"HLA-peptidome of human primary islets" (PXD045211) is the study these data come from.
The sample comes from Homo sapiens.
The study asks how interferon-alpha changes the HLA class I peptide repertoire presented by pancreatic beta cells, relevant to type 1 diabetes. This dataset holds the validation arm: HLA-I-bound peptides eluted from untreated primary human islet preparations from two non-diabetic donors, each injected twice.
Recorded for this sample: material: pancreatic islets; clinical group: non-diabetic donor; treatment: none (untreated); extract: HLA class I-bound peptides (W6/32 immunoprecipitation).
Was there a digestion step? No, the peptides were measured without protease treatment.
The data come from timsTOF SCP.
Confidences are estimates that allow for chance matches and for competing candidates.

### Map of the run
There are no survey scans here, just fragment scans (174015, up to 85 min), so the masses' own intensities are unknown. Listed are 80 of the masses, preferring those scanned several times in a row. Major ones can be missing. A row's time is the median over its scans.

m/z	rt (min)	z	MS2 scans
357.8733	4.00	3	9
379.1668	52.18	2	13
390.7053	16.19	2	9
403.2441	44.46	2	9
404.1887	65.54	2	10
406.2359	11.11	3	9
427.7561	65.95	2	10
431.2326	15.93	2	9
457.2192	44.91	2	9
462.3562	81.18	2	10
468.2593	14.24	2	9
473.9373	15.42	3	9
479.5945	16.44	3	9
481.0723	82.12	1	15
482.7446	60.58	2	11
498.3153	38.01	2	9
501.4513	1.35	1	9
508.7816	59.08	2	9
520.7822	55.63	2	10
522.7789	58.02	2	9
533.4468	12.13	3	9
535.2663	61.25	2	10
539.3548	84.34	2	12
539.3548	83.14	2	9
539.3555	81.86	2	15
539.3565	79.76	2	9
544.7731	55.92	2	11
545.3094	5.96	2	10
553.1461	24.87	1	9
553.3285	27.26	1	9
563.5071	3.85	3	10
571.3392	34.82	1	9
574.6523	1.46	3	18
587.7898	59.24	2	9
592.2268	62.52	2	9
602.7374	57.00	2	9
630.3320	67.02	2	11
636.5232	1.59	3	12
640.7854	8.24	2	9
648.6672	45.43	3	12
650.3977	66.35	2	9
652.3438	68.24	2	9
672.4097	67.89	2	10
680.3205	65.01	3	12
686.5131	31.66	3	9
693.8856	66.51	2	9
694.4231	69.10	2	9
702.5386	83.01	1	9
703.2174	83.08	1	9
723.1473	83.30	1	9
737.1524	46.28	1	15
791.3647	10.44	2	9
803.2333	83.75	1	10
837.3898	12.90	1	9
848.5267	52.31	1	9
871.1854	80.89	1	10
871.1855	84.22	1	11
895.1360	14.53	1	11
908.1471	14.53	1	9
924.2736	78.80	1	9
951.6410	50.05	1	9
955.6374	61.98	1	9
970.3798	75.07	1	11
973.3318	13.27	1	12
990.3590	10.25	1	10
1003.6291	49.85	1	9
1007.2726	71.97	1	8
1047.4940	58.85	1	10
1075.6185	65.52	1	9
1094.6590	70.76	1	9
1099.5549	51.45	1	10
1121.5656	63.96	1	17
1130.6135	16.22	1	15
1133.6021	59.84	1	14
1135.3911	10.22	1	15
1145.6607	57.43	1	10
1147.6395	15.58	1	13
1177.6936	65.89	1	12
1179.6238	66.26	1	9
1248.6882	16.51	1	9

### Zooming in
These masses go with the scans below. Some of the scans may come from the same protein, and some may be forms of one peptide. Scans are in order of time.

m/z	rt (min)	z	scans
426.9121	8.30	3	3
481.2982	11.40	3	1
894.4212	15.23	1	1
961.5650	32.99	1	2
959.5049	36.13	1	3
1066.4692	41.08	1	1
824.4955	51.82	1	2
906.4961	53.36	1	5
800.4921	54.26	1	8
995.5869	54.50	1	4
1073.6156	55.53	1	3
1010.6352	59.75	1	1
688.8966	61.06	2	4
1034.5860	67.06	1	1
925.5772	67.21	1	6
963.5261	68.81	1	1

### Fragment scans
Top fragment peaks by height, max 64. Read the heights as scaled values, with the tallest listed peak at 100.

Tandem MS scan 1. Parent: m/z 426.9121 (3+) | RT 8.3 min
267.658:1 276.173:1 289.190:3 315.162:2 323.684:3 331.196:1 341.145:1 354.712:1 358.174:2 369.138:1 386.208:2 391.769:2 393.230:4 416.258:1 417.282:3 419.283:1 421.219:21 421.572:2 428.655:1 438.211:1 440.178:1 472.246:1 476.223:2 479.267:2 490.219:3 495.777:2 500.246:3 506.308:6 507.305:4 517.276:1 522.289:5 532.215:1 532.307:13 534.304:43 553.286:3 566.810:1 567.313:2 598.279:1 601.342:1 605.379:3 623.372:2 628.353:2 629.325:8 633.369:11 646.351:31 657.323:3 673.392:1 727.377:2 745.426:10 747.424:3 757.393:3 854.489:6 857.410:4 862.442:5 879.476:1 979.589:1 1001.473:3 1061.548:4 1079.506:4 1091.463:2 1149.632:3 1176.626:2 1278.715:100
Best hit: RTYLVNDKAAK
Reliability: 99%
Not ruled out: none in contention
Annotated peaks: 1278.715 = parent; 534.304 = b4; 646.351 = y6; 421.219 = b3; 532.307 = y5; 633.369 = b5; 745.426 = y7; 629.325 = y6-NH3; 506.308 = a4; 862.442 = b7; 522.289 = b9-H2O(2+); 1061.548 = b9; 393.230 = a3; 507.305 = a4 13C; 747.424 = b6; 289.190 = y3; 417.282 = y4; 605.379 = a5; 323.684 = y6(2+); 553.286 = y10-NH3(2+); 386.208 = internal-DKAA; 358.174 = internal-NDK; 628.353 = y6-H2O; 315.162 = y6-NH3(2+); 495.777 = b8(2+); 517.276 = b4-NH3; 566.810 = b10(2+); 267.658 = b4(2+)

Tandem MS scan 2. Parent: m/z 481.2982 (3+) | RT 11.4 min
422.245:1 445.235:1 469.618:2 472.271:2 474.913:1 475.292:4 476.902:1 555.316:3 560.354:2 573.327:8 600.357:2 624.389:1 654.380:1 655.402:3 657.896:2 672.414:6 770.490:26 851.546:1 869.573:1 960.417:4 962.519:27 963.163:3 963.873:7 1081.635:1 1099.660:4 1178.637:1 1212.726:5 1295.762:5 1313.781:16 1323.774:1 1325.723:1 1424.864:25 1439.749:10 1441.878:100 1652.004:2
Best hit: KTLETVPLERKK
Reliability: 99%
Not ruled out: none in contention
Annotated peaks: 1441.878 = parent; 770.490 = y6; 1313.781 = y11; 573.327 = b5; 672.414 = b6; 1295.762 = b11; 1212.726 = y10; 475.292 = parent-H2O(3+); 1099.660 = y9; 555.316 = b5-H2O; 655.402 = y5-H2O; 560.354 = y4; 472.271 = b4; 654.380 = b6-H2O; 851.546 = y7-H2O; 624.389 = internal-PLERK; 1081.635 = y9-H2O; 445.235 = internal-TLET; 869.573 = y7

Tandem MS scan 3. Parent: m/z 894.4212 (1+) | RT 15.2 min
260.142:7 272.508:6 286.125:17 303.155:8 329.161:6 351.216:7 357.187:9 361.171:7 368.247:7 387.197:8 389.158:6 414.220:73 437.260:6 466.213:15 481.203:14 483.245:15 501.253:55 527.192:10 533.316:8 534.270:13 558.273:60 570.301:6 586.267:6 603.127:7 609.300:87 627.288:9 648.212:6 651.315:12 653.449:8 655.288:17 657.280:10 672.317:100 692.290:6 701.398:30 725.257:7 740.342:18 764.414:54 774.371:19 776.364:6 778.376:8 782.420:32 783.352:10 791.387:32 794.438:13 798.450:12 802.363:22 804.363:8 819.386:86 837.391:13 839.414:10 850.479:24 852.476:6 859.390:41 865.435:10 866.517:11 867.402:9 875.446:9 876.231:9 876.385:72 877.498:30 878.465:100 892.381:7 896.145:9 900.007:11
Best hit: GPMKSGNFG
Reliability: 99%
Not ruled out: none in contention
Annotated peaks: 672.317 = b7; 609.300 = y6; 819.386 = b8; 414.220 = b4; 558.273 = b6; 501.253 = b5; 791.387 = a8; 802.363 = b8-NH3; 740.342 = y7; 655.288 = b7-NH3; 286.125 = b3; 483.245 = b5-H2O; 481.203 = y5; 837.391 = y8; 387.197 = internal-KSGN; 260.142 = internal-MK

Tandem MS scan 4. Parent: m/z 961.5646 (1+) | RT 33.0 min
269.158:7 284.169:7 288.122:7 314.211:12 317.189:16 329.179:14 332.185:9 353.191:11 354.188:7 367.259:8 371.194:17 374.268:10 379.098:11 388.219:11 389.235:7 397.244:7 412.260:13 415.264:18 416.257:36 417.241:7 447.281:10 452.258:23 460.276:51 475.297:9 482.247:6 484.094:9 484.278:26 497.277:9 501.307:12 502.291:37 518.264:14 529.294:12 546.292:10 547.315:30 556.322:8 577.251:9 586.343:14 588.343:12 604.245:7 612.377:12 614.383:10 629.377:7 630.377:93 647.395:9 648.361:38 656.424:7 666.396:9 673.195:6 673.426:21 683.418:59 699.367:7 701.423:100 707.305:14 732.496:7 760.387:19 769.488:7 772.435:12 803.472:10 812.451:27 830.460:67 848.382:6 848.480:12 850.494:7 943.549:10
Best hit: ISITSKAEL
Reliability: 99%
Not ruled out: none in contention
Annotated peaks: 701.423 = b7; 630.377 = b6; 830.460 = b8; 683.418 = b7-H2O; 460.276 = y4; 648.361 = y6; 502.291 = b5; 547.315 = y5; 812.451 = b8-H2O; 484.278 = b5-H2O; 673.426 = a7; 415.264 = b4; 317.189 = internal-TSK; 329.179 = internal-KAE; 314.211 = b3; 848.480 = y8; 612.377 = b6-H2O; 529.294 = y5-H2O; 388.219 = internal-TSKA; 943.549 = parent-H2O; 332.185 = y3; 397.244 = b4-H2O

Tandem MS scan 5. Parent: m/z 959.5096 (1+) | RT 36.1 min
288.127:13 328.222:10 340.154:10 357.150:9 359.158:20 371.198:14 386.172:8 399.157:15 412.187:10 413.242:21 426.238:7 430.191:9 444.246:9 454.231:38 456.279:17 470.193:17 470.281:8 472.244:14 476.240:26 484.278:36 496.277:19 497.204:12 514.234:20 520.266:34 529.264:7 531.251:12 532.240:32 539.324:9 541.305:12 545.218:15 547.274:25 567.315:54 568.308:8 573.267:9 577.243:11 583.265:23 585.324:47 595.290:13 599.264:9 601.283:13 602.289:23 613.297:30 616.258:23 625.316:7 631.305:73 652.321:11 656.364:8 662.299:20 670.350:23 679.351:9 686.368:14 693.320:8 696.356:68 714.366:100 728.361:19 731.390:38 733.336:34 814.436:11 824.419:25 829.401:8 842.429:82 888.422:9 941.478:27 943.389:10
Best hit: ILADATEQV
Reliability: 99%
Not ruled out: none in contention
Annotated peaks: 714.366 = b7; 842.429 = b8; 696.356 = b7-H2O; 567.315 = b6-H2O; 585.324 = b6; 484.278 = b5; 733.336 = y7; 941.478 = parent-H2O; 476.240 = y4; 547.274 = y5; 824.419 = b8-H2O; 413.242 = b4; 359.158 = internal-TEQ; 662.299 = y6; 456.279 = a5; 686.368 = a7; 371.198 = internal-LADA; 814.436 = a8; 430.191 = internal-ATEQ; 829.401 = y8-NH3; 529.264 = y5-H2O

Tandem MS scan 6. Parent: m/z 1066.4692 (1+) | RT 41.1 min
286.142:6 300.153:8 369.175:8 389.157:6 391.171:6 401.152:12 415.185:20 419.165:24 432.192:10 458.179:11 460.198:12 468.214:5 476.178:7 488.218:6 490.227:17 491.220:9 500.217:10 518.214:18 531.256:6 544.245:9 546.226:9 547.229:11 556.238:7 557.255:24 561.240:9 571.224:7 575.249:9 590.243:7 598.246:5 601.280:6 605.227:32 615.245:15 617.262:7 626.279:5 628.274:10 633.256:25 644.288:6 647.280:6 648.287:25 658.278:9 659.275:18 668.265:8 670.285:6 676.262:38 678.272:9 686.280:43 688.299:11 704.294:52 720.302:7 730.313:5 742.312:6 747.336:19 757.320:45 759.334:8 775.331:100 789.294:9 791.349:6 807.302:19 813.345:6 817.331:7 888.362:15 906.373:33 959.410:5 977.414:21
Best hit: SMAEVDAAMAA
Reliability: 99%
Not ruled out: none in contention
Annotated peaks: 775.331 = b8; 704.294 = b7; 757.320 = b8-H2O; 686.280 = b7-H2O; 906.373 = b9; 633.256 = b6; 419.165 = b4; 977.414 = b10; 415.185 = internal-AEVD; 747.336 = a8; 888.362 = b9-H2O; 615.245 = b6-H2O; 500.217 = b5-H2O; 300.153 = internal-AEV; 759.334 = y8-H2O; 391.171 = a4; 286.142 = internal-VDA; 959.410 = b10-H2O

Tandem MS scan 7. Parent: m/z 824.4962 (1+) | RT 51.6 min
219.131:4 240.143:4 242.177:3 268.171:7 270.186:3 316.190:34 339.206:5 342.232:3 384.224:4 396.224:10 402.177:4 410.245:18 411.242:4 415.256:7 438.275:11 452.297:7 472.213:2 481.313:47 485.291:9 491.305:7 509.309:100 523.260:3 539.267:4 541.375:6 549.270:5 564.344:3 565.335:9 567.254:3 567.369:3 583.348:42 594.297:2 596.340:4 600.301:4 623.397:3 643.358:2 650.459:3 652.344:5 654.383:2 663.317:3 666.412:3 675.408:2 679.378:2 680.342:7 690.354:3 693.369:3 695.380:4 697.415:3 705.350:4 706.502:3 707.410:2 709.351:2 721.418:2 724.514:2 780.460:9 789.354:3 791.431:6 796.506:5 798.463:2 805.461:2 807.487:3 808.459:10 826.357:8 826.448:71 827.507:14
Best hit: GIAPAVPSI
Reliability: 98%
Not ruled out: none in contention
Annotated peaks: 509.309 = b6; 481.313 = a6; 583.348 = y6; 316.190 = y3; 410.245 = b5; 565.335 = y6-H2O; 268.171 = internal-PAV; 491.305 = b6-H2O; 415.256 = y4; 339.206 = b4; 411.242 = b5 13C; 219.131 = y2; 807.487 = parent-NH3; 693.369 = b8; 654.383 = y7; 675.408 = b8-H2O

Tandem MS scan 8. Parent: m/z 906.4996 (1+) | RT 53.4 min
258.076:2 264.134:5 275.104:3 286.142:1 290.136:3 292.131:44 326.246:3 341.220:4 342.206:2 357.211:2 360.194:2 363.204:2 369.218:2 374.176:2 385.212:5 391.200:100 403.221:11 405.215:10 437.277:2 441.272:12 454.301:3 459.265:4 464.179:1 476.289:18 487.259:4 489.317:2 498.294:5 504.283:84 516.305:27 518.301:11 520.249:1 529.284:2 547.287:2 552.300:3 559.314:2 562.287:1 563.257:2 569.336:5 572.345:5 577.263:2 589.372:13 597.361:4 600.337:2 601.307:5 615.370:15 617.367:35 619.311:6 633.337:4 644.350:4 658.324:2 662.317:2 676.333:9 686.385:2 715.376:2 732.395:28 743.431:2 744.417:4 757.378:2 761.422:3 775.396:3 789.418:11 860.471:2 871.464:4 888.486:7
Best hit: YQVILDGV
Reliability: 99%
Not ruled out: none in contention
Annotated peaks: 391.200 = b3; 504.283 = b4; 292.131 = b2; 617.367 = b5; 732.395 = b6; 516.305 = y5; 476.289 = a4; 615.370 = y6; 589.372 = a5; 441.272 = internal-VILD; 789.418 = b7; 403.221 = y4; 888.486 = parent-H2O; 385.212 = y4-H2O; 498.294 = y5-H2O; 264.134 = a2; 341.220 = internal-QVI; 597.361 = y6-H2O; 487.259 = b4-NH3; 326.246 = internal-VIL; 454.301 = internal-QVIL; 290.136 = y3; 761.422 = a7; 715.376 = b6-NH3; 342.206 = internal-ILD; 363.204 = a3; 743.431 = y7; 600.337 = b5-NH3; 286.142 = internal-LDG

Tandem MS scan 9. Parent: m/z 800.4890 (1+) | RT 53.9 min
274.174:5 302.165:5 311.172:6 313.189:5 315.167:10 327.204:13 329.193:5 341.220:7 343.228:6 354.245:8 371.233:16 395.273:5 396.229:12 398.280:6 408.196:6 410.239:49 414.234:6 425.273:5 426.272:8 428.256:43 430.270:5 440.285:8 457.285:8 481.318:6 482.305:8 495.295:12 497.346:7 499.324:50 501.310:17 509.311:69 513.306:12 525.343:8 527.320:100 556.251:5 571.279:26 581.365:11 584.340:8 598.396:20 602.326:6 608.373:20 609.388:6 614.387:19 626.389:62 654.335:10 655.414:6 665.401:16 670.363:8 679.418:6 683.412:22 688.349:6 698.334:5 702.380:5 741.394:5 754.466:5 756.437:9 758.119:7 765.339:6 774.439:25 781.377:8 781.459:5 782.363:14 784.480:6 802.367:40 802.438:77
Best hit: SVLAGVVGV
Reliability: 99%
Not ruled out: none in contention
Annotated peaks: 527.320 = b6; 509.311 = b6-H2O; 626.389 = b7; 499.324 = a6; 410.239 = b5-H2O; 428.256 = b5; 683.412 = b8; 608.373 = b7-H2O; 598.396 = a7; 614.387 = y7; 501.310 = y6; 371.233 = b4; 665.401 = b8-H2O; 327.204 = internal-AGVV; 341.220 = internal-VLAG; 655.414 = a8; 313.189 = internal-GVVG; 430.270 = y5; 274.174 = y3

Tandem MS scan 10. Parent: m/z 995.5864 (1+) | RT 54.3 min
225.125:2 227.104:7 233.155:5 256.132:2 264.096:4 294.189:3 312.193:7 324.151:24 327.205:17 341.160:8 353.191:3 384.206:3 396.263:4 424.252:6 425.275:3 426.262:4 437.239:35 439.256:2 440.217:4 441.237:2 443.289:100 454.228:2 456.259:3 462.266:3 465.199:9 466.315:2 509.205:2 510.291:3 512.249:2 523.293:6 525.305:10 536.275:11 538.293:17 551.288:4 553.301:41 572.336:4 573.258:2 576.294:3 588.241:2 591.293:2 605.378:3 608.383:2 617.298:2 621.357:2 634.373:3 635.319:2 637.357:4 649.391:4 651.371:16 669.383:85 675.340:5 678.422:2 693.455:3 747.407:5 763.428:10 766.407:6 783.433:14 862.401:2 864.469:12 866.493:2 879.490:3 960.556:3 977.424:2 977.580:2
Best hit: VINPEPITL
Reliability: 99%
Not ruled out: none in contention
Annotated peaks: 443.289 = y4; 669.383 = y6; 553.301 = b5; 437.239 = internal-PEPI; 538.293 = internal-PEPIT; 327.205 = b3; 651.371 = y6-H2O; 783.433 = y7; 864.469 = b8; 536.275 = b5-NH3; 525.305 = a5; 763.428 = b7; 227.104 = internal-PE; 312.193 = internal-PIT; 424.252 = b4; 766.407 = y7-NH3; 233.155 = y2; 396.263 = a4; 572.336 = y5; 425.275 = y4-H2O; 879.490 = y8-NH3; 454.228 = internal-INPE; 977.580 = parent-H2O; 441.237 = internal-EPIT

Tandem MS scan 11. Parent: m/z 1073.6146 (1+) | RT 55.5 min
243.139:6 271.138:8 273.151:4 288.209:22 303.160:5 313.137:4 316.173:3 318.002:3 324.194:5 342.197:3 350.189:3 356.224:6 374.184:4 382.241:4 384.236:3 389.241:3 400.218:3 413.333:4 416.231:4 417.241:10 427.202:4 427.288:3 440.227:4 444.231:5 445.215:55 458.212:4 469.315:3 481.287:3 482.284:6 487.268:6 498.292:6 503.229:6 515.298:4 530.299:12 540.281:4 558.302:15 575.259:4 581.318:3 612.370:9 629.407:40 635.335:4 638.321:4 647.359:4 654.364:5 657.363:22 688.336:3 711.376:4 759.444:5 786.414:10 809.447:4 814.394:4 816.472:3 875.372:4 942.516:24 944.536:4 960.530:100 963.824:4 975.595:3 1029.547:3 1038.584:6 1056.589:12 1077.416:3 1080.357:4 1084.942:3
Best hit: AMIELVERL
Reliability: 90%
Not ruled out: none in contention
Annotated peaks: 445.215 = b4; 629.407 = y5; 942.516 = b8; 288.209 = y2; 657.363 = b6; 558.302 = b5; 530.299 = a5; 1056.589 = parent-NH3; 786.414 = b7; 417.241 = y3; 612.370 = y5-NH3; 243.139 = internal-IE; 487.268 = internal-MIEL; 356.224 = internal-IEL; 540.281 = b5-H2O; 427.202 = b4-H2O; 374.184 = internal-MIE; 316.173 = b3

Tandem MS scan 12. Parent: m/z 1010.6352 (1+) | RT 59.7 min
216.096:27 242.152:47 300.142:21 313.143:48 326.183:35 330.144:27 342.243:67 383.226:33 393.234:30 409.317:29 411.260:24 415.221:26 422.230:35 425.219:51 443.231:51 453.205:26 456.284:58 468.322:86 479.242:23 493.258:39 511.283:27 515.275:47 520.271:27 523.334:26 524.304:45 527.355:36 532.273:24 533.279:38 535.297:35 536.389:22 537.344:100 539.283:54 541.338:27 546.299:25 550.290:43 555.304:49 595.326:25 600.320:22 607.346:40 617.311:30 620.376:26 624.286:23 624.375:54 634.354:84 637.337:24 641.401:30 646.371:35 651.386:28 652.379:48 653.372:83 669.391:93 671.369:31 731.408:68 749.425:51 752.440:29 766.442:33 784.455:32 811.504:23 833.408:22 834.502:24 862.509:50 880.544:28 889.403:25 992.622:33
Best hit: IILQSNPLL
Reliability: 99%
Not ruled out: none in contention
Annotated peaks: 537.344 = b5-H2O; 669.391 = b6; 468.322 = b4; 653.372 = y6-H2O; 342.243 = y3; 456.284 = y4; 749.425 = b7-NH3; 443.231 = internal-LQSN; 862.509 = b8-NH3; 652.379 = b6-NH3; 992.622 = parent-H2O; 766.442 = b7; 784.455 = y7; 671.369 = y6; 641.401 = a6; 651.386 = b6-H2O; 330.144 = internal-QSN

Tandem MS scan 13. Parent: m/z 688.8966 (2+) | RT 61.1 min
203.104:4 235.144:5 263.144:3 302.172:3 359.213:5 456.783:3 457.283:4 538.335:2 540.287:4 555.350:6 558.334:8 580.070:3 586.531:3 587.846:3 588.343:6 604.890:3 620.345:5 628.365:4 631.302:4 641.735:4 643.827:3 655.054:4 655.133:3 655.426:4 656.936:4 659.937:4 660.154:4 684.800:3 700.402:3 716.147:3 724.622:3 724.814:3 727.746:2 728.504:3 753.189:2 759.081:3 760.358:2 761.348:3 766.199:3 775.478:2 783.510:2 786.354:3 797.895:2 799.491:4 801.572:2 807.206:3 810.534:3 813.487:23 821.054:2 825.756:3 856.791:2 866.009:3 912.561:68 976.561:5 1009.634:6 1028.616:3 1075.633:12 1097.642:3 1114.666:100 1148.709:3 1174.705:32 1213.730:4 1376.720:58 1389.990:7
Best hit: YVPLFKDIVVPS
Reliability: 99%
Not ruled out: none in contention
Annotated peaks: 1114.666 = y10; 1174.705 = b10; 1075.633 = b9; 235.144 = a2; 976.561 = b8; 620.345 = b5; 457.283 = internal-VPLF; 1213.730 = y11; 203.104 = y2; 302.172 = y3; 1097.642 = y10-NH3; 263.144 = b2; 587.846 = b10(2+)

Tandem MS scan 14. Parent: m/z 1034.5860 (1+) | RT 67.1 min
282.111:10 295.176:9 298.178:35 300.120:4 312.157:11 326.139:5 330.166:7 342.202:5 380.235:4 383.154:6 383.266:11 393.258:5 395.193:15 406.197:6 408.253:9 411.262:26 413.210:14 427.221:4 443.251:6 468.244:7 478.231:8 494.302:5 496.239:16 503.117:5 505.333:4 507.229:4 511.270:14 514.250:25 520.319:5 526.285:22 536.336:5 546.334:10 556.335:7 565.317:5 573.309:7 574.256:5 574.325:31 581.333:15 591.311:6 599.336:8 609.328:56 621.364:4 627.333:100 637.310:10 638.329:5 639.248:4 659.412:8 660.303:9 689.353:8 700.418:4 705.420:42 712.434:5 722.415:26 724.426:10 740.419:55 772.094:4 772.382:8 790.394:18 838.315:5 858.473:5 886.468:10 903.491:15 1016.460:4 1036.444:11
Best hit: LTDPSLLYL
Reliability: 99%
Not ruled out: none in contention
Annotated peaks: 627.333 = b6; 609.328 = b6-H2O; 740.419 = b7; 705.420 = y6; 298.178 = internal-PSL; 574.325 = internal-PSLLY; 411.262 = internal-PSLL; 722.415 = b7-H2O; 514.250 = b5; 496.239 = b5-H2O; 903.491 = b8; 413.210 = internal-DPSL; 282.111 = internal-DPS-H2O; 408.253 = y3; 599.336 = a6; 330.166 = b3; 712.434 = a7; 300.120 = internal-DPS; 427.221 = b4

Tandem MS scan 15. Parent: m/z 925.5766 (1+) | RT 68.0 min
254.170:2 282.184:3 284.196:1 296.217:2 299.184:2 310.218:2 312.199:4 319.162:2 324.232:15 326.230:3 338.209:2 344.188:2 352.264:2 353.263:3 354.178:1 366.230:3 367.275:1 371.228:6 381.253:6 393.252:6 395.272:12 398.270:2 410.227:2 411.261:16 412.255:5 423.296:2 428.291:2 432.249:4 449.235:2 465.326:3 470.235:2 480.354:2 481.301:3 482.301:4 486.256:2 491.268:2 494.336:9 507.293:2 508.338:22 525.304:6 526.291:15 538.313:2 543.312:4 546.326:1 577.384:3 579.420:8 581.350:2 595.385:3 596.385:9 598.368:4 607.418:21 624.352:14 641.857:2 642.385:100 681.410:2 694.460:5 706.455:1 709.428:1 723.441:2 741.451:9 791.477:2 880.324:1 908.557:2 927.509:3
Best hit: ALVPIIVNS
Reliability: 45%
Not ruled out: ALVPLLSNV (45%)
Annotated peaks, assuming the first: 642.385 = y6; 607.418 = b6; 324.232 = internal-PII; 494.336 = b5; 741.451 = y7; 579.420 = a6; 381.253 = b4; 432.249 = y4; 723.441 = y7-H2O; 423.296 = internal-LVPI; 310.218 = internal-LVP; 908.557 = parent-NH3; 319.162 = y3; 284.196 = b3

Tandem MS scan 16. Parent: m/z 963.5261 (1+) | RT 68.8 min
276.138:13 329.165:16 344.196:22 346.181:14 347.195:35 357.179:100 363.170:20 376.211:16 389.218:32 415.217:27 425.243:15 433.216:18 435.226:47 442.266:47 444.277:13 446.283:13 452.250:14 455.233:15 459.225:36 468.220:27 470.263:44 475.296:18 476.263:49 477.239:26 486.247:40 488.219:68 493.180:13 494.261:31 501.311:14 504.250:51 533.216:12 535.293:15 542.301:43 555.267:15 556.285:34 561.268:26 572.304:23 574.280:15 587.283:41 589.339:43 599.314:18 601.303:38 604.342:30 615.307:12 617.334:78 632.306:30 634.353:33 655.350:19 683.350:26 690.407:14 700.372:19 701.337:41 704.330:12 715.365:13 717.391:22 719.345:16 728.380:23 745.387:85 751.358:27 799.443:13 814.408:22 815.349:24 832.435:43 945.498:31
Best hit: ALGDLFQSI
Reliability: 99%
Not ruled out: none in contention
Annotated peaks: 357.179 = b4; 745.387 = b7; 617.334 = b6; 504.250 = internal-DLFQ; 442.266 = a5; 470.263 = b5; 589.339 = y5-H2O; 347.195 = y3; 389.218 = internal-LFQ; 494.261 = y4; 477.239 = y4-NH3; 814.408 = b8-H2O; 717.391 = a7; 363.170 = internal-FQS; 433.216 = internal-GDLF; 452.250 = b5-H2O

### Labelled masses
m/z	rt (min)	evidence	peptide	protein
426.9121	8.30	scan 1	RTYLVNDKAAK	SLC30A8
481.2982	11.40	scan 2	KTLETVPLERKK	HNRNPA2B1
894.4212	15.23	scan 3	GPMKSGNFG	HNRNPA2B1
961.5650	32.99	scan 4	ISITSKAEL	PTPN23
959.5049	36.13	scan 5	ILADATEQV	API5
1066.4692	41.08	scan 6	SMAEVDAAMAA	HNRNPA2B1
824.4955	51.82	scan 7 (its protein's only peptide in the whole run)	GIAPAVPSI	HDAC4 (rests on one peptide)
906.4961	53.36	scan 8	YQVILDGV	API5
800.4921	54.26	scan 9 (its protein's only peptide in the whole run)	SVLAGVVGV	GUCY1A2 (rests on one peptide)
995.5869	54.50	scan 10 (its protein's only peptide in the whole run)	VINPEPITL	TASOR2 (rests on one peptide)
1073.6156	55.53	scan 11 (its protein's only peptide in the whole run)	AMIELVERL	TRIM44 (rests on one peptide)
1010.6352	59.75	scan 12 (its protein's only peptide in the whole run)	IILQSNPLL	MYO1F (or a close relative) (rests on one peptide)
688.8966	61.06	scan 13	YVPLFKDIVVPS	EXOC3
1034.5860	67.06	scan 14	LTDPSLLYL	EXOC3
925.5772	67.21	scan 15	ALVPIIVNS (only a guess)	-
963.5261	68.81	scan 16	ALGDLFQSI	SLC30A8

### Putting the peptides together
- Scans 1 and 16: 2 peptides of Proton-coupled zinc antiporter SLC30A8 (SLC30A8, Q8IWU4). These scans cover residues 6-16 and 221-229 of its 369 residues.
- Scans 2, 3 and 6: 3 peptides of Heterogeneous nuclear ribonucleoproteins A2/B1 (HNRNPA2B1, P22626). These scans cover residues 3-14, 71-81 and 314-322 of its 353 residues.
- Scans 5 and 8: 2 peptides of Apoptosis inhibitor 5 (API5, Q9BZZ5). These scans cover residues 13-21 and 28-35 of its 524 residues.
- Scans 13 and 14: 2 peptides of Exocyst complex component 3 (EXOC3, O60645). These scans cover residues 668-676 and 726-737 of its 745 residues.